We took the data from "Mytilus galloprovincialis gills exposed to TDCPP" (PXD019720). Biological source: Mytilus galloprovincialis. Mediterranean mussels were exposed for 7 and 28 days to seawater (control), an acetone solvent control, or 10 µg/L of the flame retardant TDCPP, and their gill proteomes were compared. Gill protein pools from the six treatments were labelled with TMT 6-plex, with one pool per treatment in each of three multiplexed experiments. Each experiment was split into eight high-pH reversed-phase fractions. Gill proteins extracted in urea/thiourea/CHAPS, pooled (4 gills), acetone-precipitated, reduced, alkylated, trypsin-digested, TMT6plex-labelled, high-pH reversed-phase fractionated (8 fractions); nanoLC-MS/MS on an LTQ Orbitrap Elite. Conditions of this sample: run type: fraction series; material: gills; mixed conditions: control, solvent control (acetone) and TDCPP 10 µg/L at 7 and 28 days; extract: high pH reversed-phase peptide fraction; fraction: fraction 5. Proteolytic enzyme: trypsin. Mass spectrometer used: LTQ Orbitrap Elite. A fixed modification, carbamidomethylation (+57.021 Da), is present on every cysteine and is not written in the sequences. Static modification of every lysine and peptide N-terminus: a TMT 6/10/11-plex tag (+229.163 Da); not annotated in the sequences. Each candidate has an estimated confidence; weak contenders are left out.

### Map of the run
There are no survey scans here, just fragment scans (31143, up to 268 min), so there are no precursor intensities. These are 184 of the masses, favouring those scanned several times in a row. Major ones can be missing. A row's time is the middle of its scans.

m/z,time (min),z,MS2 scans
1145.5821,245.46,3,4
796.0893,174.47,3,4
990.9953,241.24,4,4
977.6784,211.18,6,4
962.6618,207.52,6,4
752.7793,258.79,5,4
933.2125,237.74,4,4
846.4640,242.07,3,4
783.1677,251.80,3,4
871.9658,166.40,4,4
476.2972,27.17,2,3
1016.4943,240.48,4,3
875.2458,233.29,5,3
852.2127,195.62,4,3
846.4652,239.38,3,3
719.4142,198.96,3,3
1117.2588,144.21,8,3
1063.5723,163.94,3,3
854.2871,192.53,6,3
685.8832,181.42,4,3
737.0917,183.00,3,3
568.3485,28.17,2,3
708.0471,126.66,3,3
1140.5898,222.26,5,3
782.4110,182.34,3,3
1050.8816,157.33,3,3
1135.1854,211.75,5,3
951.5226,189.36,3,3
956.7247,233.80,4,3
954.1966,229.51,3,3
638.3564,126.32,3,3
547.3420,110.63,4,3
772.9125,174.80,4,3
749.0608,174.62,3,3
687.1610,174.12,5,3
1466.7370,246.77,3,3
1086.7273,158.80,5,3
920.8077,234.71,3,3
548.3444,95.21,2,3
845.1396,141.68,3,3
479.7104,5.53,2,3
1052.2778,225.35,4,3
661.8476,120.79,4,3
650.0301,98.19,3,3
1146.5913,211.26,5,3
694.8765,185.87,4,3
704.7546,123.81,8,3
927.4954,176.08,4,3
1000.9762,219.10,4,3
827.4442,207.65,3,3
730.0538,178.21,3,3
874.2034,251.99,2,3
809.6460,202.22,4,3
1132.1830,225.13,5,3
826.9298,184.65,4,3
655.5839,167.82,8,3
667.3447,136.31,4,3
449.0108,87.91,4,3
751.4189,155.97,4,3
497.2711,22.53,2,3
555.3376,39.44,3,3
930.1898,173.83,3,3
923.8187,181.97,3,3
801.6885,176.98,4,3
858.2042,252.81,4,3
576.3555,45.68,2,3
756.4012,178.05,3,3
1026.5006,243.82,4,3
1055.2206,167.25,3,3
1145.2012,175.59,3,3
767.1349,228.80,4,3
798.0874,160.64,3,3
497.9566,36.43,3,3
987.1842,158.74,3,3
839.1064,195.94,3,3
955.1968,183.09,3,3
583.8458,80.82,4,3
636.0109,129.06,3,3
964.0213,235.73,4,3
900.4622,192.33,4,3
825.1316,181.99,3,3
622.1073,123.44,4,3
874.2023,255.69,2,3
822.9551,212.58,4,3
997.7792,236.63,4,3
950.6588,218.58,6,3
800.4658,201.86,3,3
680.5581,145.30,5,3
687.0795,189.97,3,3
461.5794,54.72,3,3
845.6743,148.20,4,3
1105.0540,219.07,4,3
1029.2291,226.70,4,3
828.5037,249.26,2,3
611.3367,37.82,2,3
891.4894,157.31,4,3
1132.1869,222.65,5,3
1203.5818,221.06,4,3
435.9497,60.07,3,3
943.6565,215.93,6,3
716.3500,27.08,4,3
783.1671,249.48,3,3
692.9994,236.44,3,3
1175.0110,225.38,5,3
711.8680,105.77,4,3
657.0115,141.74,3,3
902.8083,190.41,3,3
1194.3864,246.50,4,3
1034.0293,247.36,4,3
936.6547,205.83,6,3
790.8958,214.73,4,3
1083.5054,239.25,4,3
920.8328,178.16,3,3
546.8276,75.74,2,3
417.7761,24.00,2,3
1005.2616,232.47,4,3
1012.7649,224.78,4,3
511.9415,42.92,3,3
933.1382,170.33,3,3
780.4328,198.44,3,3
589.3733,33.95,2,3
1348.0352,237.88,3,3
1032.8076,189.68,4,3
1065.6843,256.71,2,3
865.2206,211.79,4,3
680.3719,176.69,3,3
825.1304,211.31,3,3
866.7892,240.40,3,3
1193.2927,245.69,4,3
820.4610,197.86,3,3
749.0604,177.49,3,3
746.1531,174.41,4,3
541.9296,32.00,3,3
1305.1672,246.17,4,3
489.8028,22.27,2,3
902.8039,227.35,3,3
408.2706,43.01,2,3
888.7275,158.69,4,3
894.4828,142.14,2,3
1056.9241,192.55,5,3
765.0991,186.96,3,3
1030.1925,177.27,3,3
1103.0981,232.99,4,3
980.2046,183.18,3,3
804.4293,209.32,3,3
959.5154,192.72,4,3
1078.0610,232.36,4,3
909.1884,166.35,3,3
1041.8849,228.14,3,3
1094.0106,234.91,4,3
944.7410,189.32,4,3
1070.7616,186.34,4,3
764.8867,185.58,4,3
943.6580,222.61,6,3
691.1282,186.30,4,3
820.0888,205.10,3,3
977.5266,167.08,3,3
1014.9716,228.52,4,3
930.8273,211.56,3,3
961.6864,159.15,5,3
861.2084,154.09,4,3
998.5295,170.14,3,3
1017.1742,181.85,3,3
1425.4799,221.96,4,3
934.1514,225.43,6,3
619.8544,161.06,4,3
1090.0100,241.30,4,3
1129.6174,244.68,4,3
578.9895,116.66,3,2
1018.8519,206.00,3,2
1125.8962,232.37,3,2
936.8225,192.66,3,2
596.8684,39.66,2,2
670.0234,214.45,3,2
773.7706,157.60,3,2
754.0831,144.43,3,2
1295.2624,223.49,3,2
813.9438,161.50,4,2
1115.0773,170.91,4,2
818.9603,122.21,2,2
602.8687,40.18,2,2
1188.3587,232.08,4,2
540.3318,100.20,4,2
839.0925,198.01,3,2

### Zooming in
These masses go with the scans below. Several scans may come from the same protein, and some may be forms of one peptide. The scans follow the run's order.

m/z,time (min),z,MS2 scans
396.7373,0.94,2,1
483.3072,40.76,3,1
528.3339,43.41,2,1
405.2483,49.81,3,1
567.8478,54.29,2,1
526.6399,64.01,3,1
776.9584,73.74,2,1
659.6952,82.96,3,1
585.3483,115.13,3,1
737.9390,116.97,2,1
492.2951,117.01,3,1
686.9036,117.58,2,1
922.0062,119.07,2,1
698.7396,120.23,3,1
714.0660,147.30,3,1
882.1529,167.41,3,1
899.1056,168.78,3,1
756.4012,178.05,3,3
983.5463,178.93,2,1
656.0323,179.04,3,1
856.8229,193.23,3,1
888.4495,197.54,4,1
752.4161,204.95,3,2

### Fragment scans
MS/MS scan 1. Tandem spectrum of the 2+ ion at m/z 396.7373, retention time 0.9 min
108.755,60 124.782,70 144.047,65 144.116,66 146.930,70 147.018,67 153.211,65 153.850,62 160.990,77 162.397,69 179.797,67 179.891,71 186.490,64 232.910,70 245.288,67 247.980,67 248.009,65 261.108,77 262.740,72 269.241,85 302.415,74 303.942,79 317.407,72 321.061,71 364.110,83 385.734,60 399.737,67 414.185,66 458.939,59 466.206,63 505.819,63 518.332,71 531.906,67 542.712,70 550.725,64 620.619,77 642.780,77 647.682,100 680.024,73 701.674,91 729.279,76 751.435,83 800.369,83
Peptide call: no reliable match

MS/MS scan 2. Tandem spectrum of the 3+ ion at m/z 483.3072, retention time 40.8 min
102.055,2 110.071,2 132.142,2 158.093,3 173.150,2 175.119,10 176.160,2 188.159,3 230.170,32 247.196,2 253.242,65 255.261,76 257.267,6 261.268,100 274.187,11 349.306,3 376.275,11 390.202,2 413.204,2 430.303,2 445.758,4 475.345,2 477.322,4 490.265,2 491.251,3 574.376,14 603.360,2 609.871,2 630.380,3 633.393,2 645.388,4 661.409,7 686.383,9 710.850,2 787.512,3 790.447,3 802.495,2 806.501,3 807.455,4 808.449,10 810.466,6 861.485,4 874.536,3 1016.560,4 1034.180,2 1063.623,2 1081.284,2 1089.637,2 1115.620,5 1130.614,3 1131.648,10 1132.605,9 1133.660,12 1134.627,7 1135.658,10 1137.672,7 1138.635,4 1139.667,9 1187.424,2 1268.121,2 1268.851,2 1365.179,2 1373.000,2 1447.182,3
Peptide call: KAESPTK (prob. 90%)
Protein: Uncharacterized protein (MGAL_10B038214, A0A8B6CNY4)
Peaks accounted for: 102.055: imm E, 230.170: intact tag, 376.275: y1, 477.322: y2, 574.376: y3, 661.409: y4, 787.512: b3, 790.447: y5, 861.485: y6, 874.536: b4

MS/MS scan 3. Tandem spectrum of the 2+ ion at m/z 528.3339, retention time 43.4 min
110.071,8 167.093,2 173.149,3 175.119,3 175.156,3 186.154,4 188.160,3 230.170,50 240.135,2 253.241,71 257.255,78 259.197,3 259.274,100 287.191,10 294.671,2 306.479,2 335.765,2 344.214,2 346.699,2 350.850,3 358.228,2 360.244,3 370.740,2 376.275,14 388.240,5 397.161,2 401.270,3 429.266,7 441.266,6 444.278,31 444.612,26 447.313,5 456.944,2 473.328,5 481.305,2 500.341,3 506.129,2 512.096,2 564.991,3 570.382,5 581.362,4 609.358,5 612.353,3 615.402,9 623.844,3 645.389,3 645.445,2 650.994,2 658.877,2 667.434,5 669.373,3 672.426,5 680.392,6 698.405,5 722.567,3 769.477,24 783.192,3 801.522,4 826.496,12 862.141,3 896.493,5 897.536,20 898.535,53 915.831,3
Peptide call: GPGPAAK (prob. 90%)
Protein: IK cytokine (MGAL_10B066122, A0A8B6FD00)
Peaks accounted for: 230.170: intact tag, 259.197: a1, 287.191: b1, 376.275: y1, 441.266: b3, 447.313: y2, 500.341: y3-H2O, 581.362: a5, 609.358: b5, 615.402: y4, 672.426: y5, 680.392: b6, 769.477: y6

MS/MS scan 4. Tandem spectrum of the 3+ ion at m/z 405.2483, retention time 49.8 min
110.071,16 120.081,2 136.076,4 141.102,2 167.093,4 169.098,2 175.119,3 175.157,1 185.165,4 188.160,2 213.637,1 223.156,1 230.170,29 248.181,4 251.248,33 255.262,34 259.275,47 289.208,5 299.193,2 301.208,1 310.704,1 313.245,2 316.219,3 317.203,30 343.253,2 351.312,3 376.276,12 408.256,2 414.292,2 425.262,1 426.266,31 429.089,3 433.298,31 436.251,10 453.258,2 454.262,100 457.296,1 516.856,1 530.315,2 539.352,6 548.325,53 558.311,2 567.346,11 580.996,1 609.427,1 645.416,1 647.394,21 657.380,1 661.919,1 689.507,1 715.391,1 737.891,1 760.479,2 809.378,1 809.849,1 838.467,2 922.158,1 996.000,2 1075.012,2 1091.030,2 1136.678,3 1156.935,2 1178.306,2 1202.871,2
Peptide call: SHLVDGK (prob. 99%)
Protein: DnaJ homolog subfamily B member 6 (MGAL_10B043089, A0A8B6E247)
Peaks accounted for: 110.071: imm H, 230.170: intact tag, 289.208: a1, 317.203: b1, 376.276: y1, 426.266: a2, 433.298: y2, 436.251: b2-H2O, 454.262: b2, 530.315: y3-H2O, 539.352: a3, 548.325: y3, 567.346: b3, 647.394: y4, 760.479: y5, 838.467: b6

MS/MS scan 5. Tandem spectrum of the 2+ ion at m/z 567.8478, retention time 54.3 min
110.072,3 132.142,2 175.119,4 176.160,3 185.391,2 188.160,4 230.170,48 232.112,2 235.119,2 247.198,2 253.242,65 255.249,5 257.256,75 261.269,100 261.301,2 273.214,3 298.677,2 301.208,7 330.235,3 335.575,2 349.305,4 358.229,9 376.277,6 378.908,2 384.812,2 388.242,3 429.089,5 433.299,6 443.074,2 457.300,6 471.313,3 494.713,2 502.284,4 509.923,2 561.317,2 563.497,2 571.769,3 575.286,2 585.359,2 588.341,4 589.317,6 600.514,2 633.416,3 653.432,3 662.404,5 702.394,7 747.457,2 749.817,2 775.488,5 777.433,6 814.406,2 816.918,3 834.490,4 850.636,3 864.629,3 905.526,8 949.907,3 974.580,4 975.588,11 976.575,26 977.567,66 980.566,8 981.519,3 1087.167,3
Peptide call: ASNSLGK (prob. 90%)
Protein: Hemicentin (MGAL_10B049538, A0A8B6E448)
Peaks accounted for: 230.170: intact tag, 273.214: a1, 301.208: b1, 376.277: y1, 388.242: b2, 433.299: y2, 502.284: b3, 589.317: b4, 633.416: y4, 702.394: b5, 747.457: y5, 834.490: y6

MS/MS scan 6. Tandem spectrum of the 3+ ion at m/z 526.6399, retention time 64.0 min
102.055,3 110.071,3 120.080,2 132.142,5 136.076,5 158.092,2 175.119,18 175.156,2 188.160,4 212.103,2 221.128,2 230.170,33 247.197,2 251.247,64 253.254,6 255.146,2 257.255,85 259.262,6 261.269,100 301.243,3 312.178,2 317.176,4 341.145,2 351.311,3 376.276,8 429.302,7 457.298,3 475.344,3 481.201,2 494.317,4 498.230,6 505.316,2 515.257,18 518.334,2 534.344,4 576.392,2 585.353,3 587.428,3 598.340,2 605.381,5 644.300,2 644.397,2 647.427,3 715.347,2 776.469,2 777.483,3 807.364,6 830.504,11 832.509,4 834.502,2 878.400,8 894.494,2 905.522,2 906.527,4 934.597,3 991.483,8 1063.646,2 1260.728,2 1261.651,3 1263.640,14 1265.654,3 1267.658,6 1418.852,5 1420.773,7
Peptide call: KLAYEPNER (prob. 90%)
Protein: Alpha-aminoadipic semialdehyde synthase (MGAL_10B066586, A0A8B6BGG4)
Peaks accounted for: 102.055: imm E, 136.076: imm Y, 158.092: y1-NH3, 175.119: y1, 230.170: intact tag, 498.230: y4-NH3, 515.257: y4, 587.428: b1, 644.300: y5, 807.364: y6, 878.400: y7, 991.483: y8, 1063.646: b5

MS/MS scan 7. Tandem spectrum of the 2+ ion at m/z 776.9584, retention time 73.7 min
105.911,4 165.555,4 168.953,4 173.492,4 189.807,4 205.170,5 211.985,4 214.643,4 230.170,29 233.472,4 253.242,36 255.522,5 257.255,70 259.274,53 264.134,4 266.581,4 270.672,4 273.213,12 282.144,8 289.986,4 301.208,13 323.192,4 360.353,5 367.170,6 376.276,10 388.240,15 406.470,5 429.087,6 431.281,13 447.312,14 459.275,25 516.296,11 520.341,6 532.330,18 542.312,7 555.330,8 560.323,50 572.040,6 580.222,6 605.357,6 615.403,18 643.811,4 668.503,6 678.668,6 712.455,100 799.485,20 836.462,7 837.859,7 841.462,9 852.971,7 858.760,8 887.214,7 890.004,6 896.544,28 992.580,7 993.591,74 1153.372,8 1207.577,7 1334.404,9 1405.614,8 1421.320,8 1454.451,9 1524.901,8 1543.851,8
Peptide call: ASATPPSPPAAK (prob. 99%)
Protein: Histone H2A (MGAL_10B002524, A0A8B6DKU4)
Peaks accounted for: 230.170: intact tag, 264.134: internal PPS-H2O, 273.213: a1, 282.144: internal PPS, 301.208: b1, 376.276: y1, 388.240: b2, 431.281: a3, 447.312: y2, 459.275: b3, 532.330: a4, 542.312: b4-H2O, 560.323: b4, 615.403: y4, 712.455: y5, 799.485: y6, 841.462: b7, 896.544: y7, 993.591: y8

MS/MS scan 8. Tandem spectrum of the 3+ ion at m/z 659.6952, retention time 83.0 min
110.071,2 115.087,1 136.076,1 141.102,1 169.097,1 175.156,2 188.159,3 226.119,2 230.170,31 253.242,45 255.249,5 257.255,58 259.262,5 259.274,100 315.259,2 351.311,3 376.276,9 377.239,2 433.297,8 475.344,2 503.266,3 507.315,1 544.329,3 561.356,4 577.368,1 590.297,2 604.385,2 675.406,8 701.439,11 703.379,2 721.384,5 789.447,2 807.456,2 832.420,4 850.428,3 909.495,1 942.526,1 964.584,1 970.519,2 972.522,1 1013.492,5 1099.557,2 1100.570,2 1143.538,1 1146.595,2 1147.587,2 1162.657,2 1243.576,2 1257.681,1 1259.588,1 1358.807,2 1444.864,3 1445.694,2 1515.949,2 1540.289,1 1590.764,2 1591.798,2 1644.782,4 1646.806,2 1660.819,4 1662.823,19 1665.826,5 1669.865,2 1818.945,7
Peptide call: FKTEYECQGK (prob. 90%)
Protein: Galectin (MGAL_10B059578, A0A8B6BXH8)
Peaks accounted for: 136.076: imm Y, 230.170: intact tag, 376.276: y1, 377.239: b1, 433.297: y2, 544.329: y3-NH3, 561.356: y3, 703.379: y4-H2O, 721.384: y4, 832.420: y5-H2O, 850.428: y5, 964.584: b4, 1013.492: y6, 1243.576: y8

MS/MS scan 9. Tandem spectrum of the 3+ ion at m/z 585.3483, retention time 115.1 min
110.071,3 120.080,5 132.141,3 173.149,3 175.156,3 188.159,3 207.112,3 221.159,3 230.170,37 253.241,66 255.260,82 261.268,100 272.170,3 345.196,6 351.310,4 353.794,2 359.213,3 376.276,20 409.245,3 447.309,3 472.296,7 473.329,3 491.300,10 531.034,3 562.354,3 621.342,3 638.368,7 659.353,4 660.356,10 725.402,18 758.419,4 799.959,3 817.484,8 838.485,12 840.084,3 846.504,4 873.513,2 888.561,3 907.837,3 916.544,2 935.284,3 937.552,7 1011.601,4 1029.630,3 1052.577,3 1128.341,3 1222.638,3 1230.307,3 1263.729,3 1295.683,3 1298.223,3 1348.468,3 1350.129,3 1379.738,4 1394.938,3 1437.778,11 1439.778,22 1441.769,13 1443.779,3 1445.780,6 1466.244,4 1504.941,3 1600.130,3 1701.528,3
Peptide call: DKDVLSFDK (prob. 99%)
Protein: Uncharacterized protein (MGAL_10B038214, A0A8B6CNY4)
Peaks accounted for: 120.080: imm F, 230.170: intact tag, 345.196: b1, 376.276: y1, 409.245: b3(2+), 491.300: y2, 621.342: y3-NH3, 638.368: y3, 725.402: y4, 817.484: b3, 838.485: y5, 916.544: b4, 937.552: y6, 1029.630: b5, 1052.577: y7, 1263.729: b7

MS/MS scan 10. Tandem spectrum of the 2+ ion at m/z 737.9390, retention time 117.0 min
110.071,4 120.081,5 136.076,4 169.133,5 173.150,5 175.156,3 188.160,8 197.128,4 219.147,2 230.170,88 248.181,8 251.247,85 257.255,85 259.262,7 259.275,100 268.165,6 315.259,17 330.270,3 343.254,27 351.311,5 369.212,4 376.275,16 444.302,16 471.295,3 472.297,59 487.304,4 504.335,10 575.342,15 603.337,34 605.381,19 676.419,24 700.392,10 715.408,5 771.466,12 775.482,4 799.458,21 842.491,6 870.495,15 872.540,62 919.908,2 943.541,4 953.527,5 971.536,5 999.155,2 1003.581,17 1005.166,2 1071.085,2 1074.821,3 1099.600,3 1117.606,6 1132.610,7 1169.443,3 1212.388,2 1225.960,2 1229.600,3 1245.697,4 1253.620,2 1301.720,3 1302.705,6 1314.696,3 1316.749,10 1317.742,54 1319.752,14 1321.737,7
Peptide call: LEMPVATQK (prob. 99%)
Protein: Ropporin-1-like protein (MGAL_10B036629, A0A8B6FG53)
Peaks accounted for: 230.170: intact tag, 268.165: internal PVA, 315.259: a1, 343.254: b1, 369.212: internal PVAT, 376.275: y1, 444.302: a2, 472.297: b2, 487.304: y2-NH3, 504.335: y2, 575.342: a3, 603.337: b3, 605.381: y3, 676.419: y4, 700.392: b4, 771.466: a5, 775.482: y5, 799.458: b5, 870.495: b6, 872.540: y6, 953.527: b7-H2O, 971.536: b7, 1003.581: y7, 1099.600: b8

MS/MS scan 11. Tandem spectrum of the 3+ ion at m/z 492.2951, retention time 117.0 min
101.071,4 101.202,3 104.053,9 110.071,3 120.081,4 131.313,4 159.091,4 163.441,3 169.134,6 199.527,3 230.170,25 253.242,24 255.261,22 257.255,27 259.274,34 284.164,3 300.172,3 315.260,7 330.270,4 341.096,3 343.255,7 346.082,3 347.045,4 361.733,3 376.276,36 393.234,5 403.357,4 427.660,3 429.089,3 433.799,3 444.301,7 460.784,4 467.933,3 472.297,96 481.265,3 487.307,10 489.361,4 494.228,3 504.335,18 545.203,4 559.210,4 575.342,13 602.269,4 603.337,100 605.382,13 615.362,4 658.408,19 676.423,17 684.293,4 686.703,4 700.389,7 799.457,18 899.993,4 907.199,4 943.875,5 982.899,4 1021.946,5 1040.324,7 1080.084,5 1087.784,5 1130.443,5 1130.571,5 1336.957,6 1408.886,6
The same neutral mass as scan 10, at another charge and at about the same time. Shared peaks include scan 10's b2, b3, b4, b5, y1, y2, y3 and y4.
Peptide call: LEMPVATQK (prob. 99%)
Protein: Ropporin-1-like protein (MGAL_10B036629, A0A8B6FG53)
Peaks accounted for: 101.071: imm Q, 104.053: imm M, 230.170: intact tag, 315.260: a1, 343.255: b1, 376.276: y1, 444.301: a2, 472.297: b2, 487.307: y2-NH3, 504.335: y2, 575.342: a3, 603.337: b3, 605.382: y3, 658.408: y4-H2O, 676.423: y4, 700.389: b4, 799.457: b5

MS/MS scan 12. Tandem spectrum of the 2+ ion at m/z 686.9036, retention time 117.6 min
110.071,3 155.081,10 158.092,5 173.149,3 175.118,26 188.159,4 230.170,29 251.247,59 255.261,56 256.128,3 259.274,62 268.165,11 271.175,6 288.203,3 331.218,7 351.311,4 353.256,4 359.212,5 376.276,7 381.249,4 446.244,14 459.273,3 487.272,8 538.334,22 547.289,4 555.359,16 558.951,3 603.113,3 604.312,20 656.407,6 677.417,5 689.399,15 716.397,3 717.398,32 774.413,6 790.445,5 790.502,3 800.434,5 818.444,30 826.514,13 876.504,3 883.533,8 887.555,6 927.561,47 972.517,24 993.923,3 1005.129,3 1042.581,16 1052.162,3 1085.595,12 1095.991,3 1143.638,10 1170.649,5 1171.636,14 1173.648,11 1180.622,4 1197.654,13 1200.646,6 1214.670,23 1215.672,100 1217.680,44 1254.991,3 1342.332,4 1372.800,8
Peptide call: TDTGLTPGLLR (prob. 99%)
Protein: Ropporin-1-like protein (MGAL_10B036629, A0A8B6FG53)
Peaks accounted for: 158.092: y1-NH3, 175.118: y1, 230.170: intact tag, 256.128: internal TPG, 268.165: internal PGL, 271.175: y2-NH3, 288.203: y2, 331.218: b1, 381.249: internal PGLL, 446.244: b2, 538.334: y5-NH3, 547.289: b3, 555.359: y5, 604.312: b4, 656.407: y6, 689.399: a5, 717.398: b5, 790.445: a6, 800.434: b6-H2O, 818.444: b6, 826.514: y8, 927.561: y9, 972.517: b8, 1042.581: y10, 1085.595: b9, 1372.800: precursor

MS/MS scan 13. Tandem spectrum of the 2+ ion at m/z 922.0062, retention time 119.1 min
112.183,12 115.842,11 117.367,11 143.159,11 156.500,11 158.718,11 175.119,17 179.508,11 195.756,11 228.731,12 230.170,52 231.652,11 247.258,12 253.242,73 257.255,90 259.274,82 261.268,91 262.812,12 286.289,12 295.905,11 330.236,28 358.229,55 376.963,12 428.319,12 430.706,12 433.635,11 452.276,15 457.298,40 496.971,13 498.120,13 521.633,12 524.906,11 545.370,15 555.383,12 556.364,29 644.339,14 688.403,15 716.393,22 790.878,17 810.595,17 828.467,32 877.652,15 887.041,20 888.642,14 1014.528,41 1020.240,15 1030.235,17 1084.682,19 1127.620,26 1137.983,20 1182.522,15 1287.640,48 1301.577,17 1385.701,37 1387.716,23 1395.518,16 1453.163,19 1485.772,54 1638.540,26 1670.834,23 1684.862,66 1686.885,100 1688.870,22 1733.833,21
Peptide call: QVVCIGEGAGANIVAR (prob. 99%)
Protein: Uncharacterized protein (MGAL_10B087404, A0A8B6FSV1)
Peaks accounted for: 175.119: y1, 230.170: intact tag, 330.236: a1, 358.229: b1, 457.298: b2, 556.364: b3, 644.339: y13(2+), 688.403: a4, 716.393: b4, 828.467: y9, 1014.528: y11, 1127.620: y12, 1287.640: y13, 1385.701: b12, 1485.772: y15

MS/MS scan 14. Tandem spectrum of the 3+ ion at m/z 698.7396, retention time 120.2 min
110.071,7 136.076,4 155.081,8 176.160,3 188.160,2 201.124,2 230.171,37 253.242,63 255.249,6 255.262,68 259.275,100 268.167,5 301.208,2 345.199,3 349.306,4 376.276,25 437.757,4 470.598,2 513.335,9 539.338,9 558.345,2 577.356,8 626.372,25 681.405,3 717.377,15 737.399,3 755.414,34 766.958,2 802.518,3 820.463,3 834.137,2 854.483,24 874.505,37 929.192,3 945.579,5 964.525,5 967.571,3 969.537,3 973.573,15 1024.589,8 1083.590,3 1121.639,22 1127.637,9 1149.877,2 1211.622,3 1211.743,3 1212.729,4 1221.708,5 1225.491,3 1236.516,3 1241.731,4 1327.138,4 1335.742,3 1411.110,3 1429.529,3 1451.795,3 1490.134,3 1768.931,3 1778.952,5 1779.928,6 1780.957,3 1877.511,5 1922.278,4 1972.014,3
Peptide call: GKDDVPGLVESYK (prob. 99%)
Protein: S-(Hydroxymethyl)glutathione dehydrogenase / alcohol dehydrogenase (MGAL_10B088036, A0A8B6D7G1)
Peaks accounted for: 136.076: imm Y, 230.171: intact tag, 268.167: internal PGL, 376.276: y1, 437.757: b4(2+), 539.338: y2, 626.372: y3, 717.377: y11-NH3(2+), 737.399: y4-H2O, 755.414: y4, 854.483: y5, 874.505: b4, 945.579: a5, 967.571: y6, 973.573: b5, 1024.589: y7, 1121.639: y8, 1127.637: b7, 1335.742: y10

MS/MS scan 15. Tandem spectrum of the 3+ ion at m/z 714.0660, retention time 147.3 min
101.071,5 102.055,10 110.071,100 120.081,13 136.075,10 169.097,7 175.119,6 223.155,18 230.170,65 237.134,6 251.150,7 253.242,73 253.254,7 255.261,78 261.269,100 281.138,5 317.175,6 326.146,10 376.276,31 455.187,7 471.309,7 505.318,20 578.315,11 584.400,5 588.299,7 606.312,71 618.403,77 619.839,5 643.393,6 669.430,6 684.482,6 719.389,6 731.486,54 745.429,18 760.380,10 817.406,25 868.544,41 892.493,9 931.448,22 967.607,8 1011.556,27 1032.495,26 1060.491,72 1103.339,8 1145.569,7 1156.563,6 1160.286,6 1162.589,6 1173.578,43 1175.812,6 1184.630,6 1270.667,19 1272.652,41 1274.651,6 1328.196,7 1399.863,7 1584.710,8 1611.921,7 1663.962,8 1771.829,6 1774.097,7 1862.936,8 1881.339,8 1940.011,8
Peptide call: MSGTPGGNELVHILEK (prob. 99%)
Protein: Glutamate carboxypeptidase 2 (MGAL_10B071643, A0A8B6F005)
Peaks accounted for: 102.055: imm E, 110.071: imm H, 223.155: internal HI-CO, 230.170: intact tag, 237.134: internal VH, 251.150: internal HI, 326.146: internal PGGN, 376.276: y1, 455.187: internal PGGNE, 505.318: y2, 578.315: a4, 588.299: b4-H2O, 606.312: b4, 618.403: y3, 731.486: y4, 760.380: b6, 817.406: b7, 868.544: y5, 931.448: b8, 967.607: y6, 1032.495: a9, 1060.491: b9, 1173.578: b10, 1272.652: b11

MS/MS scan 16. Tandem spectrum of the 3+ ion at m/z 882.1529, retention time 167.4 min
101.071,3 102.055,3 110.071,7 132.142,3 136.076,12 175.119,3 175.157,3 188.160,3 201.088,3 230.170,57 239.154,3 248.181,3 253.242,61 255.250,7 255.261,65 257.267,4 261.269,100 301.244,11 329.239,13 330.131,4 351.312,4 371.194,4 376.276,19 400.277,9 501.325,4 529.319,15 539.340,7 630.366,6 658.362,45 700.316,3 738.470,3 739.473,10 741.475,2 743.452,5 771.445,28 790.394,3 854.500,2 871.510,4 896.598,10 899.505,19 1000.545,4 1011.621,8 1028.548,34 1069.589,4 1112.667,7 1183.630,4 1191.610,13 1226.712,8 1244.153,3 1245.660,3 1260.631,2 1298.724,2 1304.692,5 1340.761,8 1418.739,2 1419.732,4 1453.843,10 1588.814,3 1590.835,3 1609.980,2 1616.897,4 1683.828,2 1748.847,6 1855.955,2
Peptide call: VAEELQEYLNNTDKYK (prob. 99%)
Protein: START domain-containing protein (MGAL_10B061317, A0A8B6H4U1)
Peaks accounted for: 101.071: imm Q, 102.055: imm E, 136.076: imm Y, 201.088: internal AE, 230.170: intact tag, 301.244: a1, 329.239: b1, 330.131: internal AEE, 371.194: internal ELQ, 376.276: y1, 400.277: b2, 501.325: a3, 529.319: b3, 539.340: y2, 630.366: a4, 658.362: b4, 743.452: a5, 771.445: b5, 871.510: a6, 896.598: y3, 899.505: b6, 1011.621: y4, 1028.548: b7, 1112.667: y5, 1191.610: b8, 1226.712: y6, 1304.692: b9, 1340.761: y7, 1418.739: b10, 1453.843: y8, 1616.897: y9, 1748.847: b13

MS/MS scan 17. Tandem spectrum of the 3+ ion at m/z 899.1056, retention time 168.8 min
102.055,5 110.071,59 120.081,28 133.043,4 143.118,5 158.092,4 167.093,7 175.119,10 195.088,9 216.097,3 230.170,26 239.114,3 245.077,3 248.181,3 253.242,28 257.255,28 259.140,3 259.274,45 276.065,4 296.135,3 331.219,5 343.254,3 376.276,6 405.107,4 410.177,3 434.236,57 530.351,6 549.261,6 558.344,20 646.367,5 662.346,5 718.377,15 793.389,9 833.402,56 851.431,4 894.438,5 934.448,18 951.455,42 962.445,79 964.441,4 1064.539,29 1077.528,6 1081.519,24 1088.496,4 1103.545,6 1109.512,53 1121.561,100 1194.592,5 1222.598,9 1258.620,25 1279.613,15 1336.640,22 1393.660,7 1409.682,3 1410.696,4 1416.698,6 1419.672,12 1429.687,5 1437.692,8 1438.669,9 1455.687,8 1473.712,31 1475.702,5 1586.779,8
Peptide call: TNLCDEFLGGTHGLGTMLDGTTR (prob. 99%)
Protein: S-(Hydroxymethyl)glutathione dehydrogenase / alcohol dehydrogenase (MGAL_10B088036, A0A8B6D7G1)
Peaks accounted for: 102.055: imm E, 110.071: imm H, 120.081: imm F, 133.043: imm C(cam), 158.092: y1-NH3, 167.093: internal HG-CO, 175.119: y1, 195.088: internal HG, 216.097: internal GGT, 230.170: intact tag, 239.114: internal TH, 245.077: internal DE, 259.140: y2-NH3, 276.065: internal CD, 296.135: internal GTH, 331.219: b1, 405.107: internal CDE, 434.236: y4, 530.351: a3, 549.261: y5, 558.344: b3, 662.346: y6, 718.377: b4, 793.389: y7, 833.402: b5, 894.438: y8, 934.448: a6, 951.455: y9, 962.445: b6, 1064.539: y10, 1081.519: a7, 1103.545: y11-H2O, 1109.512: b7, 1121.561: y11, 1222.598: b8, 1258.620: y12, 1279.613: b9, 1336.640: b10, 1416.698: y14, 1419.672: b11-H2O, 1437.692: b11, 1455.687: y15-H2O, 1473.712: y15

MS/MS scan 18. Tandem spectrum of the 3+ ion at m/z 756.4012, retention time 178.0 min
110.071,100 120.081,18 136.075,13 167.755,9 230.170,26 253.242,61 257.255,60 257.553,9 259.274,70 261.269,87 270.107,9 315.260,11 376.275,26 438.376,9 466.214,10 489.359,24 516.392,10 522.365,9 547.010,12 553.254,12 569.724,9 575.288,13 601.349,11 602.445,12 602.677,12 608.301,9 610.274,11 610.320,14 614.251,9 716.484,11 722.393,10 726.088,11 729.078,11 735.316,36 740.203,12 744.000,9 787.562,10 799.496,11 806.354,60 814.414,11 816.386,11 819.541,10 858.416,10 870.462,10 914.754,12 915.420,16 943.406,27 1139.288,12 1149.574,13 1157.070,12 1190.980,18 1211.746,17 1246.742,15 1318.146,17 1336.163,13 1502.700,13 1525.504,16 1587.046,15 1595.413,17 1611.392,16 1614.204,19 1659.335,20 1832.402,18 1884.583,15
Peptide call: unidentified

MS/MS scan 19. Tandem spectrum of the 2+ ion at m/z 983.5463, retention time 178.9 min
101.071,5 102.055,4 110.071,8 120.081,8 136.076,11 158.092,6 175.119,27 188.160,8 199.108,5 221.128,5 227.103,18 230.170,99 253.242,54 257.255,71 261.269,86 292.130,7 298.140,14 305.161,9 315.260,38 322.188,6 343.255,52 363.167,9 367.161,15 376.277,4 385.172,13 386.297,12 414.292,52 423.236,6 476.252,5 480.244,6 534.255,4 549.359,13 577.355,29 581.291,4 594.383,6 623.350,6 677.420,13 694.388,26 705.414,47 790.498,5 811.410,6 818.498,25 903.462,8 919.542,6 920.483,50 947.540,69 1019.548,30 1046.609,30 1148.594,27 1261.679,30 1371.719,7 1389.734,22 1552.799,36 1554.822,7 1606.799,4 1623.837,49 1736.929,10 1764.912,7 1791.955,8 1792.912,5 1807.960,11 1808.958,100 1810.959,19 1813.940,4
Peptide call: LAYQLEVPEASITFR (prob. 99%)
Protein: Mitochondrial import receptor subunit TOM40 (MGAL_10B074369, A0A8B6EVJ7)
Peaks accounted for: 101.071: imm Q, 102.055: imm E, 120.081: imm F, 136.076: imm Y, 158.092: y1-NH3, 175.119: y1, 199.108: internal PE-CO, 227.103: internal PE, 230.170: intact tag, 292.130: internal YQ, 298.140: internal PEA, 305.161: y2-NH3, 315.260: a1, 322.188: y2, 343.255: b1, 363.167: internal AYQ, 385.172: internal PEAS, 386.297: a2, 414.292: b2, 423.236: y3, 476.252: internal AYQL, 534.255: internal YQLE, 549.359: a3, 577.355: b3, 623.350: y5, 677.420: a4, 694.388: y6, 705.414: b4, 790.498: a5, 818.498: b5, 903.462: y8-NH3, 919.542: a6, 920.483: y8, 947.540: b6, 1019.548: y9, 1046.609: b7, 1148.594: y10, 1261.679: y11, 1371.719: y12-H2O, 1389.734: y12, 1552.799: y13, 1606.799: y14-NH3, 1623.837: y14

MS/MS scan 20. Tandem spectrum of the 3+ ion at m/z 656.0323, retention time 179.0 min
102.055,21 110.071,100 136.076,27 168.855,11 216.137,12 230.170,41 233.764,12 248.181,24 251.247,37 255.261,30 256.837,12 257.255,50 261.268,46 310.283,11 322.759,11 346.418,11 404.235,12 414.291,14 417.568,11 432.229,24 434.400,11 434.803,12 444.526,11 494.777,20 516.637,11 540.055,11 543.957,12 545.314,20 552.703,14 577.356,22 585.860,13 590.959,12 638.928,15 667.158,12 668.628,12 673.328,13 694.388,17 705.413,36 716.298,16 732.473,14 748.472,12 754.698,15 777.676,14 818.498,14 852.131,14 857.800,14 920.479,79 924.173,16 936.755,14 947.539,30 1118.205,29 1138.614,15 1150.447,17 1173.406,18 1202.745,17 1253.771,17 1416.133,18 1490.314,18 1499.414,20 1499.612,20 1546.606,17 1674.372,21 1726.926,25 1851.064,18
Same neutral mass as scan 19, in a different charge state and at about the same time. The peaks in common include scan 19's b2, b3, b4, b5, b6, y6 and y8.
Peptide call: LAYQLEVPEASITFR (prob. 99%)
Protein: Mitochondrial import receptor subunit TOM40 (MGAL_10B074369, A0A8B6EVJ7)
Peaks accounted for: 102.055: imm E, 136.076: imm Y, 230.170: intact tag, 414.291: b2, 577.356: b3, 694.388: y6, 705.413: b4, 818.498: b5, 920.479: y8, 947.539: b6

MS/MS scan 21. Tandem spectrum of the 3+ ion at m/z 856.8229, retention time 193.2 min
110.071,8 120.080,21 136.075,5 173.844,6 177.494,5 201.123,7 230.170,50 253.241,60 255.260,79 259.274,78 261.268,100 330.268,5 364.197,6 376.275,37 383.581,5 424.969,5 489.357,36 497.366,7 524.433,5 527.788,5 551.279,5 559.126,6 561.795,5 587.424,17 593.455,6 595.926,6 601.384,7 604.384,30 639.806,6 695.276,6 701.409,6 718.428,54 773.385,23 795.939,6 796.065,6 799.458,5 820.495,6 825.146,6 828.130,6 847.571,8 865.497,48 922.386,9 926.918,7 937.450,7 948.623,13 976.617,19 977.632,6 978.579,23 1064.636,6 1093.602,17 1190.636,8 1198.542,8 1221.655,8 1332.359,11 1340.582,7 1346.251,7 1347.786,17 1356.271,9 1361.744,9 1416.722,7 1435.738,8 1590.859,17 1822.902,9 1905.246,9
Peptide call: KLFELEEQDLFNDLK (prob. 99%)
Protein: EH domain-containing protein 1 (MGAL_10B084534, A0A8B6D865)
Peaks accounted for: 120.080: imm F, 230.170: intact tag, 376.275: y1, 489.357: y2, 587.424: b1, 604.384: y3, 718.428: y4, 795.939: b9(2+), 847.571: b3, 865.497: y5, 948.623: a4, 976.617: b4, 978.579: y6, 1093.602: y7, 1221.655: y8, 1347.786: b7, 1590.859: b9

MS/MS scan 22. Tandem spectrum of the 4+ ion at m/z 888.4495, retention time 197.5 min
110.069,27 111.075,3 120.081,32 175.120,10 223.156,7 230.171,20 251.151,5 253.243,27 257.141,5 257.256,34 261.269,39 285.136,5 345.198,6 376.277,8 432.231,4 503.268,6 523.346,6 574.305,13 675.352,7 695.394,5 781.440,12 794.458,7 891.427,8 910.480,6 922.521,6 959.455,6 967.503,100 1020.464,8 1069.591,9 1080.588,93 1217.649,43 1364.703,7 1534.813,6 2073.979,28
Peptide call: DSAATTDEERQNLQEVGLFHLGEFVNVFR (prob. 99%)
Protein: DNA damage-binding protein 1 (MGAL_10B061442, A0A8B6G855)
Peaks accounted for: 120.081: imm F, 175.120: y1, 223.156: internal HL-CO, 230.171: intact tag, 251.151: internal HL, 257.141: internal FH-CO, 285.136: internal FH, 345.198: b1, 432.231: b2, 503.268: b3, 574.305: b4, 675.352: b5, 781.440: y6, 891.427: b7, 910.480: y7, 959.455: b15(2+), 967.503: y8, 1020.464: b8, 1080.588: y9, 1217.649: y10, 1364.703: y11, 1534.813: y13, 2073.979: b17

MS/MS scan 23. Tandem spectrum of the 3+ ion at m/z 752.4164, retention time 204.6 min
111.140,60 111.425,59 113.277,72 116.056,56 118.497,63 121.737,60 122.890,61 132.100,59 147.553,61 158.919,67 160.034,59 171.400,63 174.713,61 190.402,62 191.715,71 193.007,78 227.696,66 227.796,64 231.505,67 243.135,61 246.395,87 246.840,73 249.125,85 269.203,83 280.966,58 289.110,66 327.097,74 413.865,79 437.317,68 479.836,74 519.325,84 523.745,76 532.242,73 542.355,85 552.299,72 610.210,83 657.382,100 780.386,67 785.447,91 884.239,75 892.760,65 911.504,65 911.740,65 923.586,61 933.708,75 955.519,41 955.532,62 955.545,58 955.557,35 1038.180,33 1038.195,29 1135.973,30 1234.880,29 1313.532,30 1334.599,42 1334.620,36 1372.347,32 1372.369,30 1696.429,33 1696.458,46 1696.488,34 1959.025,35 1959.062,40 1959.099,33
Peptide call: QLADQLGLEFFETSAK (prob. 90%)
Protein: Ras-related protein Rab-3C (MGAL_10B039024, A0A8B6FZN1)
Peaks accounted for: 542.355: b3, 657.382: b4, 785.447: b5, 911.504: y6, 955.545: b7

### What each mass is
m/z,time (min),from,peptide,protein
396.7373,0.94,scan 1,unknown,-
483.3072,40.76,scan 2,KAESPTK,Uncharacterized protein (A0A8B6CNY4)
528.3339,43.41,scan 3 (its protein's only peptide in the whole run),GPGPAAK,IK cytokine (A0A8B6FD00) (rests on one peptide)
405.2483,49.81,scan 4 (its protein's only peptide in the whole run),SHLVDGK,DnaJ homolog subfamily B member 6 (A0A8B6E247) (rests on one peptide)
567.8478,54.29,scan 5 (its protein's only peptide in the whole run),ASNSLGK,Hemicentin (A0A8B6E448) (rests on one peptide)
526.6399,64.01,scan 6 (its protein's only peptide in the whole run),KLAYEPNER,Alpha-aminoadipic semialdehyde synthase (A0A8B6BGG4) (rests on one peptide)
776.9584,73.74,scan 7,ASATPPSPPAAK,Histone H2A (A0A8B6DKU4)
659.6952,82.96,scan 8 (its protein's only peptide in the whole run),FKTEYECQGK,Galectin (A0A8B6BXH8) (rests on one peptide)
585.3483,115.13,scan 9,DKDVLSFDK,Uncharacterized protein (A0A8B6CNY4)
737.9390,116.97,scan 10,LEMPVATQK,Ropporin-1-like protein (A0A8B6FG53)
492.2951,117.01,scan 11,LEMPVATQK,Ropporin-1-like protein (A0A8B6FG53)
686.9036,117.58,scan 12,TDTGLTPGLLR,Ropporin-1-like protein (A0A8B6FG53)
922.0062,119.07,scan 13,QVVCIGEGAGANIVAR,Uncharacterized protein (A0A8B6FSV1)
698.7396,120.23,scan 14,GKDDVPGLVESYK,S-(Hydroxymethyl)glutathione dehydrogenase / alcohol dehydrogenase (A0A8B6D7G1)
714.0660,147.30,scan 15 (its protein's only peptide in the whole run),MSGTPGGNELVHILEK,Glutamate carboxypeptidase 2 (A0A8B6F005) (rests on one peptide)
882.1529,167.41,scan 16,VAEELQEYLNNTDKYK,START domain-containing protein (A0A8B6H4U1)
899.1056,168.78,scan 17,TNLCDEFLGGTHGLGTMLDGTTR,S-(Hydroxymethyl)glutathione dehydrogenase / alcohol dehydrogenase (A0A8B6D7G1)
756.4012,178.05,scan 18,unknown,-
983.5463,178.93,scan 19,LAYQLEVPEASITFR,Mitochondrial import receptor subunit TOM40 (A0A8B6EVJ7)
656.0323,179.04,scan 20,LAYQLEVPEASITFR,Mitochondrial import receptor subunit TOM40 (A0A8B6EVJ7)
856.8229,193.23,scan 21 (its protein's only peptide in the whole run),KLFELEEQDLFNDLK,EH domain-containing protein 1 (A0A8B6D865) (rests on one peptide)
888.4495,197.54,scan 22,DSAATTDEERQNLQEVGLFHLGEFVNVFR,DNA damage-binding protein 1 (A0A8B6G855)
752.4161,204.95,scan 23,QLADQLGLEFFETSAK,Ras-related protein Rab-3C (A0A8B6FZN1)

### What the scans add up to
- Scans 2 and 9: 2 peptides of Uncharacterized protein (MGAL_10B038214, A0A8B6CNY4). These scans cover residues 782-788 and 818-826 of its 1271 residues.
- Scans 10, 11 and 12: 2 peptides of Ropporin-1-like protein (MGAL_10B036629, A0A8B6FG53). These scans cover residues 63-82 of its 223 residues.
- Scans 14 and 17: 2 peptides of S-(Hydroxymethyl)glutathione dehydrogenase / alcohol dehydrogenase (MGAL_10B088036, A0A8B6D7G1). These scans cover residues 111-133 and 318-330 of its 370 residues.